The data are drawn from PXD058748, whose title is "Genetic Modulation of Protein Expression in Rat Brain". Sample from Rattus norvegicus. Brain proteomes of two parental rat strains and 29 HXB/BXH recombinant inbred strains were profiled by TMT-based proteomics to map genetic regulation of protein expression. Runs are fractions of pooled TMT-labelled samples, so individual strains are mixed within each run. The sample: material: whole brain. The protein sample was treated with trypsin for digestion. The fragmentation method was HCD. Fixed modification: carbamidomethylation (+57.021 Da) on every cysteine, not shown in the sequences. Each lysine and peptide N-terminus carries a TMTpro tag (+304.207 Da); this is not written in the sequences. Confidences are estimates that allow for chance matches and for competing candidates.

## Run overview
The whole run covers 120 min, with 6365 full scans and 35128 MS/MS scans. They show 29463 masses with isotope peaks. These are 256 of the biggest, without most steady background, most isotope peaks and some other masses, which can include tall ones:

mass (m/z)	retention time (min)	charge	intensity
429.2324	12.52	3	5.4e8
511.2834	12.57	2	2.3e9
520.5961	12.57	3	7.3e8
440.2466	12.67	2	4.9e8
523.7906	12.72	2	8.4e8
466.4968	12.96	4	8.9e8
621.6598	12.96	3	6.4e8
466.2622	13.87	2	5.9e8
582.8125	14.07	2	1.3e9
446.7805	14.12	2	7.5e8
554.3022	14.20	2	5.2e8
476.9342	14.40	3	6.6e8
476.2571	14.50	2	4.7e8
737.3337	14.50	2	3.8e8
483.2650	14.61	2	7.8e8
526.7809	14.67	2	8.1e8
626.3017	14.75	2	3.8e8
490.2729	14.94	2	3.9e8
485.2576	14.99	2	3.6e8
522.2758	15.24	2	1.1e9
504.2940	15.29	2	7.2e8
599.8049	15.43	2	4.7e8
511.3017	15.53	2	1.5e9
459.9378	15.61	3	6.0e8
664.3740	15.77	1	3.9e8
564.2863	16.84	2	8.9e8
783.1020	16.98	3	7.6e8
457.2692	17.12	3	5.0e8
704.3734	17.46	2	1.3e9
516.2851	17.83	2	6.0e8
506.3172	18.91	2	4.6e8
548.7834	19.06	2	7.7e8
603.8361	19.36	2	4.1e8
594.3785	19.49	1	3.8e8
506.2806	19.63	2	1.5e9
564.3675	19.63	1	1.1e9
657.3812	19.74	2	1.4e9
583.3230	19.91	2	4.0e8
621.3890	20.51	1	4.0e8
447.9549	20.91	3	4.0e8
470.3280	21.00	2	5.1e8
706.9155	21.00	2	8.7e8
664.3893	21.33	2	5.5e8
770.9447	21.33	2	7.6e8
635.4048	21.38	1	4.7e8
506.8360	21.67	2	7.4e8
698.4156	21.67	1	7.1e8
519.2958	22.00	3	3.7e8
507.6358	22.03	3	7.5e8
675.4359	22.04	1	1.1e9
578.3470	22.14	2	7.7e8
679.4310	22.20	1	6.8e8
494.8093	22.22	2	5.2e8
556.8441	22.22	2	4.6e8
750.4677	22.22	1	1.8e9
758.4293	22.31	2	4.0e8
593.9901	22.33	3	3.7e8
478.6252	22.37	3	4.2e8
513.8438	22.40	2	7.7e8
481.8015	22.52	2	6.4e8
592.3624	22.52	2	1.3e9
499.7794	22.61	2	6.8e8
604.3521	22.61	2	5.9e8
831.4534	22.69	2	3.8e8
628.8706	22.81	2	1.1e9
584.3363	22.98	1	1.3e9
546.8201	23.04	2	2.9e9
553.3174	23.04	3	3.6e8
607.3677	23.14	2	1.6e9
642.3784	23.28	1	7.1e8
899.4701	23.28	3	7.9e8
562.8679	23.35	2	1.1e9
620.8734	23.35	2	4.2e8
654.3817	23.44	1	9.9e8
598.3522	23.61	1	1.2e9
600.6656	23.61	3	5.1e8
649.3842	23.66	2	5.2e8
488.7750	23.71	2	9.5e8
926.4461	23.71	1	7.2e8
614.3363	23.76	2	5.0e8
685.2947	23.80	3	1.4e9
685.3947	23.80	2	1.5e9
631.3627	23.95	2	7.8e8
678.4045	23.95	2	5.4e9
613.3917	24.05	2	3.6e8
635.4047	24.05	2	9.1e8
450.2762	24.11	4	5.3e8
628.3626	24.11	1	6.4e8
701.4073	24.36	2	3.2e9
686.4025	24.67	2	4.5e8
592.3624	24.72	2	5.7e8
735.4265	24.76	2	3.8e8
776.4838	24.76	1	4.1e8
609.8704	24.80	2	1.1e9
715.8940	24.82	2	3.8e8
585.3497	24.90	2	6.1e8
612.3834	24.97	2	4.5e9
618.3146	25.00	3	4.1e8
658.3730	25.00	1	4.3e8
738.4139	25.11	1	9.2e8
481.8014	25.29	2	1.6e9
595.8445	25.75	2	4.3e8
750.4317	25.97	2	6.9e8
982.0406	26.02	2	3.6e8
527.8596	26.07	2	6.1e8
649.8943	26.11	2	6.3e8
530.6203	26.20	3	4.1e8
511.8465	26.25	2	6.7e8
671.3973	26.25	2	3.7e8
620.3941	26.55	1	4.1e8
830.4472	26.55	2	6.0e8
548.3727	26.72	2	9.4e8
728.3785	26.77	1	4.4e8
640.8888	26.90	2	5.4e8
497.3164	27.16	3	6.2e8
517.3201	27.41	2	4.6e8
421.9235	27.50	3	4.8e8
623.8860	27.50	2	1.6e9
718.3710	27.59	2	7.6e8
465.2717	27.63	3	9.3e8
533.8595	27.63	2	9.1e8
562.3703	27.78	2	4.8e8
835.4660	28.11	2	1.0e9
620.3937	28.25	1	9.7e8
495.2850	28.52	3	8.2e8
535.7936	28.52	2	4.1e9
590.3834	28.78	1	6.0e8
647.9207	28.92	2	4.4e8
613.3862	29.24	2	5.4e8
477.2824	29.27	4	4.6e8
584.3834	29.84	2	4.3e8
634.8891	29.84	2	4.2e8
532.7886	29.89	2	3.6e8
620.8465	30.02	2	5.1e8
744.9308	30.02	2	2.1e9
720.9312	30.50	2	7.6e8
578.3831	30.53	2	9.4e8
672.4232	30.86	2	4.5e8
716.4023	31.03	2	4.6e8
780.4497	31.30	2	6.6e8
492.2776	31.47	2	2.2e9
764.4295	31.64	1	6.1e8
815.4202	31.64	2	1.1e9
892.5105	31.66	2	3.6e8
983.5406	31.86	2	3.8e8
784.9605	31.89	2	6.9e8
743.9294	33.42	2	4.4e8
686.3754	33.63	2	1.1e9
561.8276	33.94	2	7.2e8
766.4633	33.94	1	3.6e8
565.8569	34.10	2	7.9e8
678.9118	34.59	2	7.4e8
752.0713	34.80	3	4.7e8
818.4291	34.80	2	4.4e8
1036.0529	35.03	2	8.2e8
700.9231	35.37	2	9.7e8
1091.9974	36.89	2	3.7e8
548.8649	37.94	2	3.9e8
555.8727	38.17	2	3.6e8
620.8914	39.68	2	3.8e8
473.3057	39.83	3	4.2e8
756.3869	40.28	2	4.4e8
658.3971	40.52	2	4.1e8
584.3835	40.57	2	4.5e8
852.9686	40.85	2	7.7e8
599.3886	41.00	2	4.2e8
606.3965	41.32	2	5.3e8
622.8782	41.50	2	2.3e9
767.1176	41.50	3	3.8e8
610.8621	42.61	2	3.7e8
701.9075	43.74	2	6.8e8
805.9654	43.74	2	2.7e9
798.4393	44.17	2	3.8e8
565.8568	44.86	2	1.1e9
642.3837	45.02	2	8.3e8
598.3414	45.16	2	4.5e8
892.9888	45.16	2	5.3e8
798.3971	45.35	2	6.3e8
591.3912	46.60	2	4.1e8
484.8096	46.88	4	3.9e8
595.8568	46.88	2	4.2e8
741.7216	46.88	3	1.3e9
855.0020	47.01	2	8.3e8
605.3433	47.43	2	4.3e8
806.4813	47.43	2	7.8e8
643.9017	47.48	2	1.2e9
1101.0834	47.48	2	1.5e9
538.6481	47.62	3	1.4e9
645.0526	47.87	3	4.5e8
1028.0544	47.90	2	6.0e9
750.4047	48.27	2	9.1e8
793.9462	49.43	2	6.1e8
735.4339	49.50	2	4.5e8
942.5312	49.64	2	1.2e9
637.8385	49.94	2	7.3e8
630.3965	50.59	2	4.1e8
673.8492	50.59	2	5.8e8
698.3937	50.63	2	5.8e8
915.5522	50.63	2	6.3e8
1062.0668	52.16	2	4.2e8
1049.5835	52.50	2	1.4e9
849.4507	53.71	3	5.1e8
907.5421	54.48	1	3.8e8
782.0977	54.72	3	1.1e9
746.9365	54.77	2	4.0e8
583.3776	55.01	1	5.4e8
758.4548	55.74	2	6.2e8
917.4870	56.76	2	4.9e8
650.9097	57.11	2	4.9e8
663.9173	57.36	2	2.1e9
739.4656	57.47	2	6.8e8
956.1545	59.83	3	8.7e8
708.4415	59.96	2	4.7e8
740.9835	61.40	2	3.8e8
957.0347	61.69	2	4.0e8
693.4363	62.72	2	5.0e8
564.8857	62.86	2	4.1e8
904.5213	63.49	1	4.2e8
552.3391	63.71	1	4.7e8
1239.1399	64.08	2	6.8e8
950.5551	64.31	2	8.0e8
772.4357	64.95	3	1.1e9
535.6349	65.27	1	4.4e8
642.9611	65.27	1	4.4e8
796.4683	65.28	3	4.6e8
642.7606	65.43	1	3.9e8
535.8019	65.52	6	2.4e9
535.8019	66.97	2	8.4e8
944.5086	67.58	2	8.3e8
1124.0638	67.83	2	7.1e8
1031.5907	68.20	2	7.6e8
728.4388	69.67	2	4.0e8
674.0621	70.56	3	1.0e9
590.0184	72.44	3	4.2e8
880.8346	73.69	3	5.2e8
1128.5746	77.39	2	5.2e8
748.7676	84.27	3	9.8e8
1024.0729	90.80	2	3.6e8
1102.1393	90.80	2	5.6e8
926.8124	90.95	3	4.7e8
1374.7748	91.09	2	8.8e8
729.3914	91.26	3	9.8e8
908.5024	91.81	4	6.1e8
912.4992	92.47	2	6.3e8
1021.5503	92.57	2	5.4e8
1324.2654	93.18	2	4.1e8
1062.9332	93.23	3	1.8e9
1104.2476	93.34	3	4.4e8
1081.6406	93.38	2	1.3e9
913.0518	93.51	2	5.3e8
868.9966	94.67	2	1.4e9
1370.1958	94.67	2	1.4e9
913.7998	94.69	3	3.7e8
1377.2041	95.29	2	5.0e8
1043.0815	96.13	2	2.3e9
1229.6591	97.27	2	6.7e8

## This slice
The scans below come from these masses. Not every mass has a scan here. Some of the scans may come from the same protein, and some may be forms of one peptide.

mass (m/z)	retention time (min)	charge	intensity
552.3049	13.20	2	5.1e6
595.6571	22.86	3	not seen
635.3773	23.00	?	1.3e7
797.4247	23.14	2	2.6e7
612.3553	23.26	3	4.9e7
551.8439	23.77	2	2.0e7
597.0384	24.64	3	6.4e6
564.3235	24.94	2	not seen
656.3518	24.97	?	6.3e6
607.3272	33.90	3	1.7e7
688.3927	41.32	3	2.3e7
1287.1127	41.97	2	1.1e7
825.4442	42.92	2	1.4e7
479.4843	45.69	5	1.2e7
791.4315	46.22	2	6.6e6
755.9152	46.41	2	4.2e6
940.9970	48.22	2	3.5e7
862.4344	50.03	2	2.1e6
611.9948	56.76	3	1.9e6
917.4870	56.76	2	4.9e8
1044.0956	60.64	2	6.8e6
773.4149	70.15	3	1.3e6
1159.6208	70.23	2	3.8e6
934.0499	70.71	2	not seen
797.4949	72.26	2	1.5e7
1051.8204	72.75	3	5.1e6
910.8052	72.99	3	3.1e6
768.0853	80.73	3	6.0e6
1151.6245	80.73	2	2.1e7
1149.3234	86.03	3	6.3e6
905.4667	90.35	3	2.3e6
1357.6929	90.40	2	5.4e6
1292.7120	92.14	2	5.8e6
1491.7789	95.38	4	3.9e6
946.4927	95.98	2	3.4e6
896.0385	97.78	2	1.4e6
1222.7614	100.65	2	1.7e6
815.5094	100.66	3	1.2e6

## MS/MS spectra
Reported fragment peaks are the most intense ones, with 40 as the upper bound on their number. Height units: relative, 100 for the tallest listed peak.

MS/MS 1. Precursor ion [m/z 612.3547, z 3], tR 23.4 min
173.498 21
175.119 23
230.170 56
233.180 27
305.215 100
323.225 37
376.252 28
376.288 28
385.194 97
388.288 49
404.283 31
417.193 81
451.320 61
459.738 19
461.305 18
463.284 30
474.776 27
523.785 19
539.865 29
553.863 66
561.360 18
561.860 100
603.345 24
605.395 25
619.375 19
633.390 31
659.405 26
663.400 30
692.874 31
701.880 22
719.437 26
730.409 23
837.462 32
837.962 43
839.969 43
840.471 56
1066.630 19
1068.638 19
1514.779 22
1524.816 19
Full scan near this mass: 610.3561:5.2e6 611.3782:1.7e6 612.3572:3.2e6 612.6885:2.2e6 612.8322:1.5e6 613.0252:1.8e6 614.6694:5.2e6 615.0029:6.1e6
Peaks accounted for: whole tag = 305.215, b1 = 376.252, y1 = 451.320, b2 = 463.284, y5 2+ = 474.776, b4 = 659.405, y3 = 663.400, b10 2+ = 692.874, y10 2+ = 730.409
Putative IDs:
1. ASPVVEERPDK (confident, 99%)

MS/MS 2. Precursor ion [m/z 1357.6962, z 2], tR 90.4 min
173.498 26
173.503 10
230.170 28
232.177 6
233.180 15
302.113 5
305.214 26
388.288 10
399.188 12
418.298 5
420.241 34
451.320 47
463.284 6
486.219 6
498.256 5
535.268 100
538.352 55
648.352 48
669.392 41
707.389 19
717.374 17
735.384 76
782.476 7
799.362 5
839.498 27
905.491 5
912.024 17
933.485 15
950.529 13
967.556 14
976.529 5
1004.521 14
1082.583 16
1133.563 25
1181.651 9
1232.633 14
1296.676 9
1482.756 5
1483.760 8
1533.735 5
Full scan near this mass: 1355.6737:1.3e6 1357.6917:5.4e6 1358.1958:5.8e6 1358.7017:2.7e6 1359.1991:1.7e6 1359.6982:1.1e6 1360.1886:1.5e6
Peaks accounted for: internal-WD = 302.113, whole tag = 305.214, internal-PTAE = 399.188, b1 = 420.241, y1 = 451.320, internal-PTAEV = 498.256, b2 = 535.268, y2 = 538.352, b3 = 648.352, y3 = 669.392, a4 = 707.389, b4-H2O = 717.374, b4 = 735.384, y4 = 782.476, y5 = 839.498, a6 = 905.491, b6 = 933.485, y6-NH3 = 950.529, y6 = 967.556, a7 = 976.529, b7 = 1004.521, y7 = 1082.583, b8 = 1133.563, y8 = 1181.651, b9 = 1232.633, y9 = 1296.676, y10 = 1482.756, y10 isotope = 1483.760, b11 = 1533.735
Putative IDs:
1. DDLSPTAEVWDVDQGLMSK (confident, 99%)

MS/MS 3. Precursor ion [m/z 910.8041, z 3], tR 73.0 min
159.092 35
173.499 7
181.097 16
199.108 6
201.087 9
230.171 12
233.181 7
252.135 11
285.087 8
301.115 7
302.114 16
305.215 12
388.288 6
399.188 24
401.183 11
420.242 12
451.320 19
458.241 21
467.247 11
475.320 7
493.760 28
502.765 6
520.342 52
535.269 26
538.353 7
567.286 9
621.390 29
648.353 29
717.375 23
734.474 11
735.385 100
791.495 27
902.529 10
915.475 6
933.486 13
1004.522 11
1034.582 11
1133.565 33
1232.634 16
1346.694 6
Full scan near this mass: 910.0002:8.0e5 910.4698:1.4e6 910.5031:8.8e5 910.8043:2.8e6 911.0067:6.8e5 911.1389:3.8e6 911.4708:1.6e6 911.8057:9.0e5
Against scan 2, this peptide measures about 16.01 Da heavier. The peaks in common include scan 2's b3, b4, b6, b7, b8, b9, y1 and y2.
Peaks accounted for: imm. W = 159.092, internal-PT-H2O = 181.097, internal-PT = 199.108, internal-AE = 201.087, internal-DQG = 301.115, internal-WD = 302.114, whole tag = 305.215, internal-PTAE = 399.188, internal-VWD = 401.183, b1 = 420.242, y1 = 451.320, y2-H2O = 520.342, b2 = 535.269, y2 = 538.353, y3-CH4SO = 621.390, b3 = 648.353, b4-H2O = 717.375, y4-CH4SO = 734.474, b4 = 735.385, y5-CH4SO = 791.495, b6-H2O = 915.475, b6 = 933.486, b7 = 1004.522, y7-CH4SO = 1034.582, b8 = 1133.565, b9 = 1232.634
Putative IDs:
1. DDLSPTAEVWDVDQGLM(ox)SK (probable, 90%)

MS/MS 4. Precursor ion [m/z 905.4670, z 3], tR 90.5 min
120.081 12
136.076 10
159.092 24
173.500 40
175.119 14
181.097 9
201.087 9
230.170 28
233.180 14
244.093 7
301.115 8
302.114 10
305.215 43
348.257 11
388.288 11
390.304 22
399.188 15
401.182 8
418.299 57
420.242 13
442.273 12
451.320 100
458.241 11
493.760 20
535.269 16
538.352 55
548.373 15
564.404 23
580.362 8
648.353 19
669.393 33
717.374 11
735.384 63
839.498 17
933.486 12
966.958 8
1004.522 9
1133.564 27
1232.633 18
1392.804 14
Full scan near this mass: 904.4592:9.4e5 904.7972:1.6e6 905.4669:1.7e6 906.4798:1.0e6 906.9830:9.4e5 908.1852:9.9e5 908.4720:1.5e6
The same neutral mass as scan 2, in a different charge state and at about the same time. The peaks in common include scan 2's b6, b7, b8, b9, y1, y2, y3 and y5.
Peaks accounted for: imm. W = 159.092, internal-AE = 201.087, internal-DQ = 244.093, internal-DQG = 301.115, internal-WD = 302.114, whole tag = 305.215, internal-PTAE = 399.188, internal-VWD = 401.182, b1 = 420.242, y1 = 451.320, b2 = 535.269, y2 = 538.352, b3 = 648.353, y3 = 669.393, b4-H2O = 717.374, b4 = 735.384, y5 = 839.498, b6 = 933.486, b7 = 1004.522, b8 = 1133.564, b9 = 1232.633
Putative IDs:
1. DDLSPTAEVWDVDQGLMSK (confident, 99%)

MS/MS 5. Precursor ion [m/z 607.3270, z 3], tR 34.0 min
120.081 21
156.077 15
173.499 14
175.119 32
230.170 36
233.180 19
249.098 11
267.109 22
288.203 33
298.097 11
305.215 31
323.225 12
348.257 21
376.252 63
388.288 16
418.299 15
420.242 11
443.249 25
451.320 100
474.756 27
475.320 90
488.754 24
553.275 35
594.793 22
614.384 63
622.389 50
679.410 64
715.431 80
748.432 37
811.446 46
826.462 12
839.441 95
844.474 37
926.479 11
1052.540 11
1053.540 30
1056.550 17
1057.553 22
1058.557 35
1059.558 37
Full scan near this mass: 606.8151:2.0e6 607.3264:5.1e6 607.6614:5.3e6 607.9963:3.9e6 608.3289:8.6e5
Peaks accounted for: imm. F = 120.081, internal-HE-H2O = 249.098, internal-HE = 267.109, internal-CH = 298.097, whole tag = 305.215, a1 = 348.257, b1 = 376.252, y1 = 451.320, b2 = 475.320, b6 2+ = 488.754, b7 2+ = 553.275, b8-H2O 2+ = 594.793, y2 = 614.384, b3 = 622.389, b4 = 679.410, y3 = 715.431, a5 = 811.446, y4-H2O = 826.462, b5 = 839.441, y4 = 844.474
Putative IDs:
1. AVFGCHETYK (confident, 99%)

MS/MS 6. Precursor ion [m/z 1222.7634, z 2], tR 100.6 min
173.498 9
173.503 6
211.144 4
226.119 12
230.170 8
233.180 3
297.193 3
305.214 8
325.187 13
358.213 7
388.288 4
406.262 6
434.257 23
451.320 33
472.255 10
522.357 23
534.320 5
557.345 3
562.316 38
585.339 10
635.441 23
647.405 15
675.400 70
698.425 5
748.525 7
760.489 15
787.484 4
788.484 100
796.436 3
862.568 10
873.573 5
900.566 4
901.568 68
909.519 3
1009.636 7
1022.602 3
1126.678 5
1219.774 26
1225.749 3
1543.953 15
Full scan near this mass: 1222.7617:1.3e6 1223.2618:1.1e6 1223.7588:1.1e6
Peaks accounted for: internal-IP = 211.144, internal-PQ = 226.119, whole tag = 305.214, internal-PQV = 325.187, internal-PLF = 358.213, a1 = 406.262, b1 = 434.257, y1 = 451.320, internal-PLFN = 472.255, y2 = 522.357, a2 = 534.320, b2 = 562.316, internal-PLFNI = 585.339, y3 = 635.441, a3 = 647.405, b3 = 675.400, internal-PLFNIL = 698.425, y4 = 748.525, a4 = 760.489, b4 = 788.484, y5 = 862.568, a5 = 873.573, b5 = 901.568, y6 = 1009.636, b7 = 1126.678, y8 = 1219.774, b8 = 1225.749, y11 = 1543.953
Putative IDs:
1. EQLIIPQVPLFNILAK (confident, 99%)

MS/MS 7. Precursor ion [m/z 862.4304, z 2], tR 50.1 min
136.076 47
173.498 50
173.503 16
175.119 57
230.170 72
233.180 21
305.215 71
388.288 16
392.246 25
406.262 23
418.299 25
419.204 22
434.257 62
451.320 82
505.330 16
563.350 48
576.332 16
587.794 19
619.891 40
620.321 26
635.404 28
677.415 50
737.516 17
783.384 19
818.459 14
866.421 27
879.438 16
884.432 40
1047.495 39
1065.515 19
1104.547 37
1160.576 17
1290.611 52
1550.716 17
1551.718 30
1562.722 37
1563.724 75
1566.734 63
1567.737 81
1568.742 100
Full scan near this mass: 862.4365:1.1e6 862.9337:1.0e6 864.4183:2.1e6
Peaks accounted for: imm. Y = 136.076, y1 = 175.119, whole tag = 305.215, a1 = 406.262, y3-NH3 = 419.204, b1 = 434.257, b3 = 620.321, b4 = 783.384, b5-H2O = 866.421, b5 = 884.432, b6 = 1047.495, y8 = 1104.547, b7 = 1160.576, y10 = 1290.611
Putative IDs:
1. EGEYTYIQNFR (confident, 99%)

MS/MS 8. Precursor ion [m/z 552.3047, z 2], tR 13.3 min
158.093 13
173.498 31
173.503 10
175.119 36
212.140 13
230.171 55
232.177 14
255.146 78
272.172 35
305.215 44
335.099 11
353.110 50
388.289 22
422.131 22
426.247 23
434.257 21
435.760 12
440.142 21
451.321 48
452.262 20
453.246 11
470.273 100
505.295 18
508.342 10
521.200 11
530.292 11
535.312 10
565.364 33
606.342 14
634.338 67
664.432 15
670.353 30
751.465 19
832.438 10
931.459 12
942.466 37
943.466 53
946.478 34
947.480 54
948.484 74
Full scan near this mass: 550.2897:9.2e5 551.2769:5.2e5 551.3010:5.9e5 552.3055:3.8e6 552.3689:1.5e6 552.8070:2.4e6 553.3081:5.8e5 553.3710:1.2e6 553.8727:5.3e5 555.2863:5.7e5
Peaks accounted for: y1-NH3 = 158.093, y1 = 175.119, y2-NH3 = 255.146, y2 = 272.172, whole tag = 305.215, b1 = 434.257, y4-H2O = 452.262, y4-NH3 = 453.246, y4 = 470.273, b2 = 505.295, a3 = 606.342, b3 = 634.338, y6 = 670.353, b5 = 832.438
Putative IDs:
1. EAEPTPR (probable, 95%)

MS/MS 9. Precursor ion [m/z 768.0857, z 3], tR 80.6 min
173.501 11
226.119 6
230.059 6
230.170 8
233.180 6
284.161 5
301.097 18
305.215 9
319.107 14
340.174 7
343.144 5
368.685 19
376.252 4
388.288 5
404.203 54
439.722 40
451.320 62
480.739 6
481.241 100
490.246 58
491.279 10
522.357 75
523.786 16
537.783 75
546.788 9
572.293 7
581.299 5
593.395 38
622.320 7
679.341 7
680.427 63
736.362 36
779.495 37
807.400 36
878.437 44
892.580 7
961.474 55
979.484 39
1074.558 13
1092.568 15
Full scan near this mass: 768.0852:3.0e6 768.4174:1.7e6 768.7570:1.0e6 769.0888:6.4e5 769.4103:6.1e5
Peaks accounted for: internal-CSA-H2O = 301.097, whole tag = 305.215, internal-CSA = 319.107, b1 = 376.252, y1 = 451.320, b2 = 491.279, y2 = 522.357, y3 = 593.395, b3 = 622.320, b4 = 679.341, y4 = 680.427, b5 = 736.362, y5 = 779.495, b6 = 807.400, b7 = 878.437, y6 = 892.580, b8-H2O = 961.474, b8 = 979.484, b9-H2O = 1074.558, b9 = 1092.568
Putative IDs:
1. ADMGGAATICSAIVSAAK (confident, 99%)

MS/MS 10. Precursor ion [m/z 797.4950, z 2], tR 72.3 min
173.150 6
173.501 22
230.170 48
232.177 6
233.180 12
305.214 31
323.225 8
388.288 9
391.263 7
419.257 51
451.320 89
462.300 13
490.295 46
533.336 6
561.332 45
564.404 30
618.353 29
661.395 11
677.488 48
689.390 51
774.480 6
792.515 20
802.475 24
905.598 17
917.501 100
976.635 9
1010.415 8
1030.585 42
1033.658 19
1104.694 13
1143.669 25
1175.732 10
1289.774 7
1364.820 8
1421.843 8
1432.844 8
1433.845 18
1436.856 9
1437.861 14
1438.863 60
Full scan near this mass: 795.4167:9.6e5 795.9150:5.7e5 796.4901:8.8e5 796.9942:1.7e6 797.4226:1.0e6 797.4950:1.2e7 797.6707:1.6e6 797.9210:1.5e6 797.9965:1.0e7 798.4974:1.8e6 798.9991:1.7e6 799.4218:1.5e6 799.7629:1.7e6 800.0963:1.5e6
Peaks accounted for: whole tag = 305.214, a1 = 391.263, b1 = 419.257, y1 = 451.320, a2 = 462.300, b2 = 490.295, a3 = 533.336, b3 = 561.332, y2 = 564.404, b4 = 618.353, a5 = 661.395, y3 = 677.488, b5 = 689.390, a6 = 774.480, y4 = 792.515, b6 = 802.475, y5 = 905.598, b7 = 917.501, y6 = 976.635, b8 = 1030.585, y7 = 1033.658, y8 = 1104.694, b9 = 1143.669, y9 = 1175.732
Putative IDs:
1. NAAGALDLLK (confident, 99%)

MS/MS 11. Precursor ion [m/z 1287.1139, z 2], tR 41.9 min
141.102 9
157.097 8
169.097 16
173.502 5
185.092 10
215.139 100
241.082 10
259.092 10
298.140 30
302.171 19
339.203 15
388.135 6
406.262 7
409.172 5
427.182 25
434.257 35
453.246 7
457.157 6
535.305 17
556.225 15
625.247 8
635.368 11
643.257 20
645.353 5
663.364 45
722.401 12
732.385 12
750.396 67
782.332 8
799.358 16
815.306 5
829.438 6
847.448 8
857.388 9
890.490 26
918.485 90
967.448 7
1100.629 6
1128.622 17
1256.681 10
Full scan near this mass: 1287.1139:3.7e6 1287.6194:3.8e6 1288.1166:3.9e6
Peaks accounted for: internal-PA-CO = 141.102, internal-SP-CO = 157.097, internal-PA = 169.097, internal-SP = 185.092, y2 = 215.139, internal-EE-H2O = 241.082, internal-EE = 259.092, internal-PAE = 298.140, y3 = 302.171, internal-PLQ = 339.203, internal-EEE = 388.135, a1 = 406.262, internal-PAEE = 427.182, b1 = 434.257, internal-PLQN = 453.246, b2 = 535.305, internal-PAEEE = 556.225, a3 = 635.368, internal-PAEEES = 643.257, b3-H2O = 645.353, b3 = 663.364, a4 = 722.401, b4-H2O = 732.385, b4 = 750.396, b5-H2O = 829.438, b5 = 847.448, y8 = 857.388, a6 = 890.490, b6 = 918.485, a8 = 1100.629, b8 = 1128.622, b9 = 1256.681
Putative IDs:
1. ETQSPAPLQNSSGDPAEEESPV (confident, 99%)

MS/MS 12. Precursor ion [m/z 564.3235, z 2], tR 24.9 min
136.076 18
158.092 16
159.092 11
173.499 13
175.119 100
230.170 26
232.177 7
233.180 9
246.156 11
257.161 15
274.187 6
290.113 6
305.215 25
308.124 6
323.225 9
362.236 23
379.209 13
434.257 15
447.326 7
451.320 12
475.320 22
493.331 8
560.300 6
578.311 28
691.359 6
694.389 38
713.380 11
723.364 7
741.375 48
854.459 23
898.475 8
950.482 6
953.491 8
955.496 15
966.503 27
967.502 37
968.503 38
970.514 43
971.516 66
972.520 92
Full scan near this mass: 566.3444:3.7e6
Peaks accounted for: imm. Y = 136.076, y1-NH3 = 158.092, y1 = 175.119, y2-NH3 = 257.161, y2 = 274.187, internal-GSY-H2O = 290.113, whole tag = 305.215, internal-GSY = 308.124, b1 = 434.257, b3-H2O = 560.300, b3 = 578.311, y6 = 694.389, a4 = 713.380, b4-H2O = 723.364, b4 = 741.375, b5 = 854.459
Putative IDs:
1. EGSYLVR (confident, 99%)

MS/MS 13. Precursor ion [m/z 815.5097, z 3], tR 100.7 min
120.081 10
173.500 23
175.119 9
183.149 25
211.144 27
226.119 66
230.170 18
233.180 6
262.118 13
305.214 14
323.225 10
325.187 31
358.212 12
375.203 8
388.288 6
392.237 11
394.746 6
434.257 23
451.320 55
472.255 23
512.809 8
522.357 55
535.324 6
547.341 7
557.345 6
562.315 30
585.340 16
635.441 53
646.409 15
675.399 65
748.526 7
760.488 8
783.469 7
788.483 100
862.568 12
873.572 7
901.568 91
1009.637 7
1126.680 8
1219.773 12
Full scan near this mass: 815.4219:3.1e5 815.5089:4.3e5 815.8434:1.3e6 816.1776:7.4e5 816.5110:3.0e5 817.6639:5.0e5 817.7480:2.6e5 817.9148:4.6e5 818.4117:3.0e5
Same neutral mass as scan 6, in a different charge state and at about the same time. The peaks in common include that scan's b7, y1, y2, y3, y4, y5, y6 and y8.
Peaks accounted for: imm. F = 120.081, internal-IP-CO = 183.149, internal-IP = 211.144, internal-PQ = 226.119, internal-FN = 262.118, whole tag = 305.214, internal-PQV = 325.187, internal-PLF = 358.212, internal-LFN = 375.203, b1 = 434.257, y1 = 451.320, internal-PLFN = 472.255, y2 = 522.357, internal-PQVPL = 535.324, b2 = 562.315, internal-PLFNI = 585.340, y3 = 635.441, b3 = 675.399, y4 = 748.526, a4 = 760.488, b4 = 788.483, y5 = 862.568, a5 = 873.572, b5 = 901.568, y6 = 1009.637, b7 = 1126.680, y8 = 1219.773
Putative IDs:
1. EQLIIPQVPLFNILAK (confident, 99%)

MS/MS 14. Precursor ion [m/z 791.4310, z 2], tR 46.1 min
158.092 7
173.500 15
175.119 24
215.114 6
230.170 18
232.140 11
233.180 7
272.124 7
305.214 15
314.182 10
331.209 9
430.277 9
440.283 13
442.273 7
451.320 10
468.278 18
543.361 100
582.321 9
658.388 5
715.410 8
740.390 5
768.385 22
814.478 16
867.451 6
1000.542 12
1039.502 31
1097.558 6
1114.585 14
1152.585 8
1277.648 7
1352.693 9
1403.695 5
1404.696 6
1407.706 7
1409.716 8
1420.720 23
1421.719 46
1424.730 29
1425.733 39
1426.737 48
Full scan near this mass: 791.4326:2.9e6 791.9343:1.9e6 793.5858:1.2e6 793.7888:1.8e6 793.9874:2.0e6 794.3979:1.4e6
Peaks accounted for: y1-NH3 = 158.092, y1 = 175.119, y2-NH3 = 215.114, y2 = 232.140, internal-VGD = 272.124, whole tag = 305.214, y3-NH3 = 314.182, y3 = 331.209, y4 = 430.277, a1 = 440.283, b1 = 468.278, y5 = 543.361, b2 = 582.321, y6 = 658.388, y7 = 715.410, a4 = 740.390, b4 = 768.385, y8 = 814.478, b5 = 867.451, y10 = 1000.542, b7 = 1039.502, y11-NH3 = 1097.558, y11 = 1114.585, b8 = 1152.585
Putative IDs:
1. YNGEVGDIVVGR (confident, 99%)

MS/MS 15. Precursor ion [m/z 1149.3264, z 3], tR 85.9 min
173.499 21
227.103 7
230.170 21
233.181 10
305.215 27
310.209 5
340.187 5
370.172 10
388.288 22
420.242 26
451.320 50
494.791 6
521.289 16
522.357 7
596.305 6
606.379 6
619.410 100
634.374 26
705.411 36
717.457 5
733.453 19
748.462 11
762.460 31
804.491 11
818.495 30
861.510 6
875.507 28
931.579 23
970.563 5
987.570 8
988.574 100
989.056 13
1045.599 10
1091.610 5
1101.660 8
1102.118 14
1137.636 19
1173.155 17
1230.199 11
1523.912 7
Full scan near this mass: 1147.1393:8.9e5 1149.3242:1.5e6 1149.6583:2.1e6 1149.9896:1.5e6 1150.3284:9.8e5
Peaks accounted for: internal-PE = 227.103, whole tag = 305.215, y3 2+ = 310.209, internal-PEL = 340.187, internal-PSAN = 370.172, b1 = 420.242, y1 = 451.320, y7 2+ = 494.791, b2 = 521.289, y2 = 522.357, internal-PELNAA = 596.305, a3 = 606.379, y3 = 619.410, b3 = 634.374, b4 = 705.411, y4 = 733.453, b8 2+ = 762.460, y5 = 804.491, b5 = 818.495, b10 2+ = 875.507, b6 = 931.579, y7-H2O = 970.563, y7 = 988.574, b7 = 1091.610, y8 = 1101.660, b14 2+ = 1102.118, b15 2+ = 1137.636, b16 2+ = 1173.155, b8 = 1523.912
Putative IDs:
1. DTIALLCKPEPELNAAIPSANPAK (confident, 99%)

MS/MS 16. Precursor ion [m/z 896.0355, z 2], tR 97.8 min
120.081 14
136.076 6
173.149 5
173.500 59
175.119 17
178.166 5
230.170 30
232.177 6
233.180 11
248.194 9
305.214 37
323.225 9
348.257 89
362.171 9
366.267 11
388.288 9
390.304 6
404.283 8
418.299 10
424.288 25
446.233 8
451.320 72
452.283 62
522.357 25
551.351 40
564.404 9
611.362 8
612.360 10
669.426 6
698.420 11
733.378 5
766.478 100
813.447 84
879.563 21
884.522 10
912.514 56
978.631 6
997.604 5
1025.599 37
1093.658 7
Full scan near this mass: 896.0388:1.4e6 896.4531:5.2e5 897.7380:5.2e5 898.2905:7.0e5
Peaks accounted for: imm. F = 120.081, whole tag = 305.214, internal-VFD = 362.171, a1 = 424.288, y1 = 451.320, b1 = 452.283, y2 = 522.357, b2 = 551.351, y3 = 669.426, b3 = 698.420, y4 = 766.478, b4 = 813.447, y5 = 879.563, a5 = 884.522, b5 = 912.514, y6 = 978.631, a6 = 997.604, b6 = 1025.599, y7 = 1093.658
Putative IDs:
1. FVFDVLPFAK (confident, 99%)

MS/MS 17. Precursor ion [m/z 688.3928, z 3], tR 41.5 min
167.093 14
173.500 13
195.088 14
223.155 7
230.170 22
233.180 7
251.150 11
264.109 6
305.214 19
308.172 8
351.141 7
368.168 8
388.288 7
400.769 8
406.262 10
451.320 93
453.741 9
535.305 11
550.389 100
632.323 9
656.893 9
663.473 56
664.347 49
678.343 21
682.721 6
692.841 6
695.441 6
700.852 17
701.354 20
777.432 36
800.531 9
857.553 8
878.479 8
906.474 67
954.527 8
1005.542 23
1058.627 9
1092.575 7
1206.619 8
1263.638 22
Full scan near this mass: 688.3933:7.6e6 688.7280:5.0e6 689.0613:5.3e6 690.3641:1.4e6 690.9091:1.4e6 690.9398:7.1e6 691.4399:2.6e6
Peaks accounted for: internal-GH-CO = 167.093, internal-GH = 195.088, internal-HL-CO = 223.155, internal-HL = 251.150, whole tag = 305.214, internal-GHL = 308.172, y4 2+ = 400.769, b1 = 406.262, y1 = 451.320, b2 = 535.305, y2 = 550.389, y3 = 663.473, b3 = 664.347, parent-NH3 3+ = 682.721, b10 2+ = 700.852, b10 2+ isotope = 701.354, b4 = 777.432, y4 = 800.531, y5 = 857.553, a5 = 878.479, b5 = 906.474, b6 = 1005.542, y7 = 1058.627, b7 = 1092.575, b8 = 1206.619, b9 = 1263.638
Putative IDs:
1. TEELEVSNGHLVK (confident, 99%)

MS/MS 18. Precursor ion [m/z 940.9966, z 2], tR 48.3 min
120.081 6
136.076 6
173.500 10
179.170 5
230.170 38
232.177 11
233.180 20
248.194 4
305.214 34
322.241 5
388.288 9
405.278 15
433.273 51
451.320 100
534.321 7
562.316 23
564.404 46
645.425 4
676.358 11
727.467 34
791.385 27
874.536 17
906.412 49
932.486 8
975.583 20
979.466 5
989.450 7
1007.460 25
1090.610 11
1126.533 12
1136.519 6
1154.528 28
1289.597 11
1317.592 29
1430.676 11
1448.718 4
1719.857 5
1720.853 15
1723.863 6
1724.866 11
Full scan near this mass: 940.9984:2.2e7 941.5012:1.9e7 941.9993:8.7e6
Peaks accounted for: imm. F = 120.081, imm. Y = 136.076, whole tag = 305.214, a1 = 405.278, b1 = 433.273, y1 = 451.320, a2 = 534.321, b2 = 562.316, y2 = 564.404, b3 = 676.358, y3 = 727.467, b4 = 791.385, y4 = 874.536, b5 = 906.412, parent-NH3 2+ = 932.486, y5 = 975.583, a6 = 979.466, b6-H2O = 989.450, b6 = 1007.460, y6 = 1090.610, a7 = 1126.533, b7-H2O = 1136.519, b7 = 1154.528, a8 = 1289.597, b8 = 1317.592, b9 = 1430.676, y9 = 1448.718
Putative IDs:
1. QENDDTFYIK (confident, 99%)

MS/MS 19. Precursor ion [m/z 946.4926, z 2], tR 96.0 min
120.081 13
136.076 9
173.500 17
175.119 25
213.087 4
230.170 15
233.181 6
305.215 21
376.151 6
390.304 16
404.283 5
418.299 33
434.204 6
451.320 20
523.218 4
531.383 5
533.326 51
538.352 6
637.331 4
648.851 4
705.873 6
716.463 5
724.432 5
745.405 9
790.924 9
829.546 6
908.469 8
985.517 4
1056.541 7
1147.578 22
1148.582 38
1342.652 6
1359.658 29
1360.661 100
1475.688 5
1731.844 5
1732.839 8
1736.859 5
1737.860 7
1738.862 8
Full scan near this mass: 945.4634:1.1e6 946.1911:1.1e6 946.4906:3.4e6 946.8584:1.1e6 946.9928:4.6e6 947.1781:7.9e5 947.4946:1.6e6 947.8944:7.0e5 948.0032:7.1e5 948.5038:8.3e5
Peaks accounted for: imm. F = 120.081, imm. Y = 136.076, y1 = 175.119, internal-DP = 213.087, whole tag = 305.215, internal-PDY = 376.151, a1 = 390.304, b1 = 418.299, y3-NH3 = 434.204, internal-PDYF = 523.218, b2 = 533.326, y5 = 637.331, b4 = 745.405, b5 = 908.469, y9 = 1147.578, y11 = 1359.658
Putative IDs:
1. LDPDYFISSVFER (confident, 99%)

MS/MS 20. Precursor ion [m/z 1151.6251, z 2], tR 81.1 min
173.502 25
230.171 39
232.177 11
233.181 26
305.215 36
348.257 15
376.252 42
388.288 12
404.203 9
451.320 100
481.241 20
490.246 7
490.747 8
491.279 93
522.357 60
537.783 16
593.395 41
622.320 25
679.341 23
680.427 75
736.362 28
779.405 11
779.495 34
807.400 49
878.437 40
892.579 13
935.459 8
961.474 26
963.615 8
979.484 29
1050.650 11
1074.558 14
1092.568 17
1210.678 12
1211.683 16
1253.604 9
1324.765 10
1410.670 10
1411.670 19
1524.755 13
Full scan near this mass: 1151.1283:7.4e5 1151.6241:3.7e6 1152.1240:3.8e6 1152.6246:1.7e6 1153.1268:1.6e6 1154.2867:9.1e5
The same neutral mass as scan 9, at another charge and at about the same time. Recurring here: that scan's b8, b9, y1, y2, y3, y4, y5 and y6.
Peaks accounted for: whole tag = 305.215, a1 = 348.257, b1 = 376.252, y1 = 451.320, b2 = 491.279, y2 = 522.357, y3 = 593.395, b3 = 622.320, b4 = 679.341, y4 = 680.427, b5 = 736.362, a6 = 779.405, y5 = 779.495, b6 = 807.400, b7 = 878.437, y6 = 892.579, b8-H2O = 961.474, y7 = 963.615, b8 = 979.484, y8 = 1050.650, b9-H2O = 1074.558, b9 = 1092.568, y9 = 1210.678, y9 isotope = 1211.683, b12 = 1410.670
Putative IDs:
1. ADMGGAATICSAIVSAAK (confident, 99%)

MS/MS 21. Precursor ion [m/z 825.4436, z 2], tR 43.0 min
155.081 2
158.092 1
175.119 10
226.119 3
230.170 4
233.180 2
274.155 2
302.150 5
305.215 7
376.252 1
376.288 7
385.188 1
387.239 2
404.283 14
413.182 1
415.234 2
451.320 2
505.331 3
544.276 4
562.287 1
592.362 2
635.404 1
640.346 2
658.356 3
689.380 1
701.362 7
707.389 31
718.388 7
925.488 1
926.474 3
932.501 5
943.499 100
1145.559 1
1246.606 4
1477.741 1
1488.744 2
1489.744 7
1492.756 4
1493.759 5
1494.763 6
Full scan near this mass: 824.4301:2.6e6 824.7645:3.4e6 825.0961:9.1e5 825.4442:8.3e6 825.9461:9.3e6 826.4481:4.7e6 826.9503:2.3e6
Peaks accounted for: internal-PG = 155.081, y1-NH3 = 158.092, y1 = 175.119, internal-PQ = 226.119, internal-PGF = 302.150, whole tag = 305.215, a1 = 376.288, b1 = 404.283, internal-PGFL = 415.234, b2 = 505.331, internal-PGFLE = 544.276, b3 = 592.362, internal-PQPGFL = 640.346, b4-H2O = 689.380, y6-NH3 = 701.362, b4 = 707.389, y6 = 718.388, y8-H2O = 925.488, y8-NH3 = 926.474, b6 = 932.501, y8 = 943.499, y10 = 1145.559, y11 = 1246.606
Putative IDs:
1. VTSDPQPGFLER (confident, 99%)

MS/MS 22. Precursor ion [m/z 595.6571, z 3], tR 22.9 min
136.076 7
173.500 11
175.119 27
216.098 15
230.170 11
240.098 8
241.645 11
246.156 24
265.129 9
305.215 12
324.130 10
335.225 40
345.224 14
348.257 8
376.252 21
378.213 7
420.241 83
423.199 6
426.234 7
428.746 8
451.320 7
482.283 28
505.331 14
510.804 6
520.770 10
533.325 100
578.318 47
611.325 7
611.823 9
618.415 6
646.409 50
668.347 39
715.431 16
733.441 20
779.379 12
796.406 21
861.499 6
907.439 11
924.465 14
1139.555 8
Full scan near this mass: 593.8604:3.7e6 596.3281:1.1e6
Peaks accounted for: y1 = 175.119, internal-SQ = 216.098, y4 2+ = 241.645, y2 = 246.156, whole tag = 305.215, internal-GEH = 324.130, y3 = 345.224, b1 = 420.241, internal-GEHV = 423.199, y4 = 482.283, a2 = 505.331, b2 = 533.325, y5 = 611.325, a3 = 618.415, b3 = 646.409, y6 = 668.347, b4-H2O = 715.431, b4 = 733.441, y7-NH3 = 779.379, y7 = 796.406, b5 = 861.499, y8-NH3 = 907.439, y8 = 924.465, y10 = 1139.555
Putative IDs:
1. DILSQQQGEHVAR (confident, 99%)

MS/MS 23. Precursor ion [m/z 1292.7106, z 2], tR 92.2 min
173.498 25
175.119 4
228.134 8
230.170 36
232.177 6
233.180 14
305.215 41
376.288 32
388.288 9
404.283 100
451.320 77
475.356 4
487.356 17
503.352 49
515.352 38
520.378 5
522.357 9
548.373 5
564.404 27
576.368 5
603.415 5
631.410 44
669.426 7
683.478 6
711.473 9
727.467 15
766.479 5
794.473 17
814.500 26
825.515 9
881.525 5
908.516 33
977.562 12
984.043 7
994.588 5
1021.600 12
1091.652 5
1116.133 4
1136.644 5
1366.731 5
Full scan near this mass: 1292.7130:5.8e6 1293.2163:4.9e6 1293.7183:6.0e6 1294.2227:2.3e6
Peaks accounted for: internal-VQ = 228.134, whole tag = 305.215, a1 = 376.288, b1 = 404.283, y1 = 451.320, a2 = 475.356, b2 = 503.352, y2 = 564.404, a3 = 603.415, b3 = 631.410, y3 = 727.467, a4 = 766.479, b4 = 794.473, y4 = 814.500, b5 = 908.516, y5 = 977.562, b6 = 1021.600
Putative IDs:
1. VVQYNINTEELYSYLK (confident, 99%)

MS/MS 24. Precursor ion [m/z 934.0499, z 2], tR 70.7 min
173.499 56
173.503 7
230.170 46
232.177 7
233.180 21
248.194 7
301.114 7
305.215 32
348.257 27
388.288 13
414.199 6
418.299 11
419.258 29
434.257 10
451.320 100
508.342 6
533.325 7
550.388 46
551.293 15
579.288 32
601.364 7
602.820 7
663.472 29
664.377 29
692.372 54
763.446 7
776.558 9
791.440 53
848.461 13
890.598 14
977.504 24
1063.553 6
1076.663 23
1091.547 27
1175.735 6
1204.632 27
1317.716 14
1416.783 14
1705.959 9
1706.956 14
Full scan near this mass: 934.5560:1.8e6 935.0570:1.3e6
Peaks accounted for: internal-GEN = 301.114, whole tag = 305.215, internal-GENL = 414.199, b1 = 419.258, y1 = 451.320, y2 = 550.388, a2 = 551.293, b2 = 579.288, y3 = 663.472, a3 = 664.377, b3 = 692.372, a4 = 763.446, y4 = 776.558, b4 = 791.440, b5 = 848.461, y5 = 890.598, b6 = 977.504, a7 = 1063.553, y7 = 1076.663, b7 = 1091.547, y8 = 1175.735, b8 = 1204.632, b9 = 1317.716, b10 = 1416.783
Putative IDs:
1. NCLVGENLLVK (confident, 99%)

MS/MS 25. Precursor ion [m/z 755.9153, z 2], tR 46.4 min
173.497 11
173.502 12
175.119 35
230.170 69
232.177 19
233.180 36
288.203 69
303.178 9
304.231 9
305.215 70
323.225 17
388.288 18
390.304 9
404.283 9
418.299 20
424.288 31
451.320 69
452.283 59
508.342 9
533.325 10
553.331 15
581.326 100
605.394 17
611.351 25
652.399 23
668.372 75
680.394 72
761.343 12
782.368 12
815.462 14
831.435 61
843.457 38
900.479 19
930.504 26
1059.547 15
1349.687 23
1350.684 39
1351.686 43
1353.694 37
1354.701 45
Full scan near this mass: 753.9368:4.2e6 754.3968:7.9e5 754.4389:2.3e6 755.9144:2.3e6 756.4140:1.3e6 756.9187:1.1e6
Peaks accounted for: whole tag = 305.215, a1 = 424.288, y1 = 451.320, b1 = 452.283, a2 = 553.331, b2 = 581.326, y2 = 611.351, a3 = 652.399, y3 = 668.372, b3 = 680.394, a4 = 815.462, y4 = 831.435, b4 = 843.457, b5 = 900.479, y5 = 930.504, y6 = 1059.547
Putative IDs:
1. FEVYGCK (confident, 99%)

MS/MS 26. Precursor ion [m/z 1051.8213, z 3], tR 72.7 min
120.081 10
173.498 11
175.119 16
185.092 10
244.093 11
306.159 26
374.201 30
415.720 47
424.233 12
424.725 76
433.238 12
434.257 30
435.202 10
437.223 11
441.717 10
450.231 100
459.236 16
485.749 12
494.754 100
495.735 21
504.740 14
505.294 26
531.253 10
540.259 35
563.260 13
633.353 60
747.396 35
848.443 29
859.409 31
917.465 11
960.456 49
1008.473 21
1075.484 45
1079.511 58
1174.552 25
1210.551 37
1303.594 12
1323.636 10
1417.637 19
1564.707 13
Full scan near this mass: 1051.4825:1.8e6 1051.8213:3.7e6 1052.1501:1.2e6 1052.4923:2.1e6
Peaks accounted for: imm. F = 120.081, y1 = 175.119, y2 = 306.159, b1 = 434.257, y3 = 435.202, b2 = 505.294, y4 = 563.260, b3 = 633.353, b4 = 747.396, b5 = 848.443, y7-H2O = 859.409, y8-CH4SO = 960.456, b6 = 1008.473, y9-CH4SO = 1075.484, b7 = 1079.511, y10-CH4SO = 1174.552, b8 = 1210.551, y11-CH4SO = 1303.594, b9 = 1323.636, y12-CH4SO = 1417.637, y13-CH4SO = 1564.707
Putative IDs:
1. EAQNTCAMLTTFNEVDM(ox)SNIQEMR (probable, 90%)

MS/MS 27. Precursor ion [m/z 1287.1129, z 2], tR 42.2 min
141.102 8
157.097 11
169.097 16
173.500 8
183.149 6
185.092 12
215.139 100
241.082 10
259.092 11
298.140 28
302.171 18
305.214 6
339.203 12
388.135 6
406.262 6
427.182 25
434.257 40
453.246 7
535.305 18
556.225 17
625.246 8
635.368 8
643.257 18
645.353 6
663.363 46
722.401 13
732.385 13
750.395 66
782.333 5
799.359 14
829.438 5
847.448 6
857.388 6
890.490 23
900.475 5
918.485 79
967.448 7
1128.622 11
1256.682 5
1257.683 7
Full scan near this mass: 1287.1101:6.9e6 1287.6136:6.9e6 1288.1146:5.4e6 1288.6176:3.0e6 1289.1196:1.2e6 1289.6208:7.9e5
Same precursor as scan 11 and at about the same time. Shared peaks include scan 11's b4, b5, b6, b8, b9, y2, y3 and y8.
Peaks accounted for: internal-PA-CO = 141.102, internal-SP-CO = 157.097, internal-PA = 169.097, internal-SP = 185.092, y2 = 215.139, internal-EE-H2O = 241.082, internal-EE = 259.092, internal-PAE = 298.140, y3 = 302.171, whole tag = 305.214, internal-PLQ = 339.203, internal-EEE = 388.135, a1 = 406.262, internal-PAEE = 427.182, b1 = 434.257, internal-PLQN = 453.246, b2 = 535.305, internal-PAEEE = 556.225, a3 = 635.368, internal-PAEEES = 643.257, b3-H2O = 645.353, b3 = 663.363, a4 = 722.401, b4-H2O = 732.385, b4 = 750.395, b5-H2O = 829.438, b5 = 847.448, y8 = 857.388, a6 = 890.490, b6-H2O = 900.475, b6 = 918.485, b8 = 1128.622, b9 = 1256.682, b9 isotope = 1257.683
Putative IDs:
1. ETQSPAPLQNSSGDPAEEESPV (confident, 99%)

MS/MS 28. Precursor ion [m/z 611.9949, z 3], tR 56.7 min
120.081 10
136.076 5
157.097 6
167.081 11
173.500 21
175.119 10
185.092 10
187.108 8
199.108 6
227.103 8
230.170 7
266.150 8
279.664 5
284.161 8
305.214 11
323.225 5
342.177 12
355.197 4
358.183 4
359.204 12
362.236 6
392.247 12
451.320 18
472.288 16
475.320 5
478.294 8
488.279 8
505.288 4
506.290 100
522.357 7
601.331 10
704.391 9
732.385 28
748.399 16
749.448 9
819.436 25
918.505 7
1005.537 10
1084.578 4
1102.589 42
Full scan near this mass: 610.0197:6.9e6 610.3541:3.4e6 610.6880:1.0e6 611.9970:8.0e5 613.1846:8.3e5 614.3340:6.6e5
Peaks accounted for: imm. F = 120.081, internal-PS-CO = 157.097, internal-PS-H2O = 167.081, y1 = 175.119, internal-PS = 185.092, internal-SV = 187.108, internal-PE-CO = 199.108, internal-PE = 227.103, internal-PSV-H2O = 266.150, internal-PSV = 284.161, whole tag = 305.214, y3-NH3 = 342.177, internal-PSVA = 355.197, y3 = 359.204, b1 = 392.247, y4 = 472.288, a2 = 478.294, b2-H2O = 488.279, b2 = 506.290, y5 = 601.331, a4 = 704.391, b4 = 732.385, y6 = 748.399, y7 = 819.436, y8 = 918.505, y9 = 1005.537, y10-H2O = 1084.578, y10 = 1102.589
Putative IDs:
1. SNPEPSVAFELPSR (confident, 99%)

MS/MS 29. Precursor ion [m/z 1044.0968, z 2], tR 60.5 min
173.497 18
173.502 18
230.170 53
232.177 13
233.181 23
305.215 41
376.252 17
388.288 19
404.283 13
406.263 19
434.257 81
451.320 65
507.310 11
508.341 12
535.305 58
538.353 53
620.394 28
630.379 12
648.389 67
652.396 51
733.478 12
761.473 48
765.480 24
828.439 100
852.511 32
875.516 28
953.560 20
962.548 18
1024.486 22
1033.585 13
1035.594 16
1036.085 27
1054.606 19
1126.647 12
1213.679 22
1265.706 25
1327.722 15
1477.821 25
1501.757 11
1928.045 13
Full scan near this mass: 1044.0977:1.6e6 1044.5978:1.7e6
Peaks accounted for: whole tag = 305.215, a1 = 406.263, b1 = 434.257, y1 = 451.320, a2 = 507.310, b2 = 535.305, y2 = 538.353, a3 = 620.394, b3-H2O = 630.379, b3 = 648.389, y3 = 652.396, a4 = 733.478, b4 = 761.473, y4 = 765.480, y5 = 852.511, b5 = 875.516, y6 = 953.560, b6 = 962.548, b7 = 1033.585, y7 = 1054.606
Putative IDs:
1. ETLLNSATTSLNSK (confident, 99%)

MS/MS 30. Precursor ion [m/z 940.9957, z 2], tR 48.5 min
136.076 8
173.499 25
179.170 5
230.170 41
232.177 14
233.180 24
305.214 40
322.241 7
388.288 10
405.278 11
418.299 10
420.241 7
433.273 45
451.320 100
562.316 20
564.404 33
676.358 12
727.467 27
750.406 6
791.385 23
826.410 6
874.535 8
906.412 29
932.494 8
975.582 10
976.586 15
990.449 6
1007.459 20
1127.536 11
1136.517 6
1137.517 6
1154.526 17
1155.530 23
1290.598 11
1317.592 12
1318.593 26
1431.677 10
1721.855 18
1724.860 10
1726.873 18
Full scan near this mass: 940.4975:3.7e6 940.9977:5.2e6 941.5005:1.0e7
Same precursor as scan 18 and at about the same time. Recurring here: scan 18's b6, b7, b8, y1, y2, y3, y4 and y5.
Peaks accounted for: imm. Y = 136.076, whole tag = 305.214, a1 = 405.278, b1 = 433.273, y1 = 451.320, b2 = 562.316, y2 = 564.404, b3 = 676.358, y3 = 727.467, b4 = 791.385, y4 = 874.535, b5 = 906.412, y5 = 975.582, b6 = 1007.459, b7-H2O = 1136.517, b7-H2O isotope = 1137.517, b7 = 1154.526, b7 isotope = 1155.530, b8 = 1317.592
Putative IDs:
1. QENDDTFYIK (confident, 99%)

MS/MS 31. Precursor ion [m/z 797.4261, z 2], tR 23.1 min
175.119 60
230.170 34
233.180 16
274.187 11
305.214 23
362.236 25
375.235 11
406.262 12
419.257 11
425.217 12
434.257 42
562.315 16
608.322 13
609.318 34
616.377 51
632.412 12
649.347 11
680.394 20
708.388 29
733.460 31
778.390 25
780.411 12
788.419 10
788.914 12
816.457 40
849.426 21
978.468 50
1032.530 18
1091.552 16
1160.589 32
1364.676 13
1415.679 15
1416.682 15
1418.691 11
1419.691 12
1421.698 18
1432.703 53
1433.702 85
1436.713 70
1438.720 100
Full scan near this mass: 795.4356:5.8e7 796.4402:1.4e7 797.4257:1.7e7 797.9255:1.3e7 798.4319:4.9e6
Peaks accounted for: y1 = 175.119, y2 = 274.187, whole tag = 305.214, y3 = 375.235, a1 = 406.262, b1 = 434.257, b2 = 562.315, y5 = 616.377, b3 = 649.347, b4 = 778.390, parent-H2O 2+ = 788.419, parent-NH3 2+ = 788.914, y7 = 816.457, b5 = 849.426, b6 = 978.468, y9 = 1032.530, b7 = 1091.552, y10 = 1160.589
Putative IDs:
1. EQSEAELQTVR (confident, 99%)

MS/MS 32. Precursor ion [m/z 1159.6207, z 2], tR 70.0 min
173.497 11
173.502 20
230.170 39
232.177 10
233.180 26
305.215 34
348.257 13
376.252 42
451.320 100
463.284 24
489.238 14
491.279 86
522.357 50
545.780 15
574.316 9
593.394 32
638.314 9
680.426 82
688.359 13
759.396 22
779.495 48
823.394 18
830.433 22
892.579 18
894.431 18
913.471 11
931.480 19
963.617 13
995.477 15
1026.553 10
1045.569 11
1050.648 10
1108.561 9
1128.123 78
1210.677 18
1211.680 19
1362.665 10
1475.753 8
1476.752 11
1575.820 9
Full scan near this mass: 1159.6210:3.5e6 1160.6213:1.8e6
Relative to scan 20, this peptide measures about 15.99 Da heavier. The peaks in common include scan 20's y2, y3, y4, y5, y6, y7, y8 and y9. Moved by the same mass: scan 20's b3 to 638.314, b6 to 823.394, b7 to 894.431, b8 to 995.477, b9 to 1108.561.
Peaks accounted for: whole tag = 305.215, a1 = 348.257, b1 = 376.252, y1 = 451.320, a2 = 463.284, b2 = 491.279, y2 = 522.357, b3-CH4SO = 574.316, y3 = 593.394, b3 = 638.314, y4 = 680.426, b5-CH4SO = 688.359, b6-CH4SO = 759.396, y5 = 779.495, b6 = 823.394, b7-CH4SO = 830.433, y6 = 892.579, b7 = 894.431, b8-CH4SO = 931.480, y7 = 963.617, b8 = 995.477, y8 = 1050.648, b9 = 1108.561, y9 = 1210.677, y9 isotope = 1211.680, b12-CH4SO = 1362.665, b13-CH4SO = 1475.753, b13-CH4SO isotope = 1476.752
Putative IDs:
1. ADM(ox)GGAATICSAIVSAAK (confident, 99%)

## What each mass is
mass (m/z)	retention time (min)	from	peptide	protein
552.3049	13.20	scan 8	EAEPTPR	Usp39
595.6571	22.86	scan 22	DILSQQQGEHVAR	Calcoco1
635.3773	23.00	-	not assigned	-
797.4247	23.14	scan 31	EQSEAELQTVR	Calcoco1
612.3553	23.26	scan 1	ASPVVEERPDK	Lrrfip1
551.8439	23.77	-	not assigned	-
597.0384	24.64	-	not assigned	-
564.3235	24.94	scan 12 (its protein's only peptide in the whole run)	EGSYLVR	Shd (rests on one peptide)
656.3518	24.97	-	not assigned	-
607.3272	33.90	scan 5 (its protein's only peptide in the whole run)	AVFGCHETYK	Apoh (rests on one peptide)
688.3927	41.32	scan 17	TEELEVSNGHLVK	Lrrfip1
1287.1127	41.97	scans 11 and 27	ETQSPAPLQNSSGDPAEEESPV	Slc16a1
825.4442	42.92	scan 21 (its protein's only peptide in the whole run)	VTSDPQPGFLER	Tmem43 (rests on one peptide)
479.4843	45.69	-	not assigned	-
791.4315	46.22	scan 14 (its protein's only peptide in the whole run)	YNGEVGDIVVGR	Exosc2 (rests on one peptide)
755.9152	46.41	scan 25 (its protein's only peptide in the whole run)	FEVYGCK	Nrp1 (rests on one peptide)
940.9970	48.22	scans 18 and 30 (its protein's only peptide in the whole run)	QENDDTFYIK	Crabp2 (rests on one peptide)
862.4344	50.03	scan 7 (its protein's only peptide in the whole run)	EGEYTYIQNFR	Inpp5b (rests on one peptide)
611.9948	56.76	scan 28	SNPEPSVAFELPSR	Mag
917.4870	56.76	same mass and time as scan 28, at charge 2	SNPEPSVAFELPSR	Mag
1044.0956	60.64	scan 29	ETLLNSATTSLNSK	Cct4
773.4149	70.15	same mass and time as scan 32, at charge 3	ADM(ox)GGAATICSAIVSAAK	Lap3
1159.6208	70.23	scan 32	ADM(ox)GGAATICSAIVSAAK	Lap3
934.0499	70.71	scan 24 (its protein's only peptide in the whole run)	NCLVGENLLVK	Ntrk2 (rests on one peptide)
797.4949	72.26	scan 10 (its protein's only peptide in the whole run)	NAAGALDLLK	Tcea1 (rests on one peptide)
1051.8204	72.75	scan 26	EAQNTCAMLTTFNEVDM(ox)SNIQEMR	Dlst
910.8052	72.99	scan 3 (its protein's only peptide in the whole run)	DDLSPTAEVWDVDQGLM(ox)SK	Strn3 (rests on one peptide)
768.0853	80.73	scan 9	ADMGGAATICSAIVSAAK	Lap3
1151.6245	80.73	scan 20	ADMGGAATICSAIVSAAK	Lap3
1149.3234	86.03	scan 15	DTIALLCKPEPELNAAIPSANPAK	Pdcd6ip
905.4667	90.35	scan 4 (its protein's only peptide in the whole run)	DDLSPTAEVWDVDQGLMSK	Strn3 (rests on one peptide)
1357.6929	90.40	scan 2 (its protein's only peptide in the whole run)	DDLSPTAEVWDVDQGLMSK	Strn3 (rests on one peptide)
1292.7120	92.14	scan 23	VVQYNINTEELYSYLK	Actr10
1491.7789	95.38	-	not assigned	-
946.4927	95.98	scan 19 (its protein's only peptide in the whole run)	LDPDYFISSVFER	Ubr3 (rests on one peptide)
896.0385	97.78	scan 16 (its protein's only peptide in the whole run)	FVFDVLPFAK	Uap1l1 (rests on one peptide)
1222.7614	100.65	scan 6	EQLIIPQVPLFNILAK	Usp39
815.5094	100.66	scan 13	EQLIIPQVPLFNILAK	Usp39

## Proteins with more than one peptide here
- Scans 1 and 17: 2 peptides of LRR binding FLII interacting protein 1 (Lrrfip1, A0A8I6A6Y5). These scans cover residues 246-256 and 650-662 of its 678 residues.
- Scans 6, 8 and 13: 2 peptides of Ubiquitin carboxyl-terminal hydrolase 39 (Usp39, A6IAA2). These scans cover residues 53-59 and 405-420 of its 568 residues.
- Scans 22 and 31: 2 peptides of Calcium-binding and coiled-coil domain-containing protein 1 (Calcoco1, Q66HR5). These scans cover residues 217-229 and 280-290 of its 691 residues.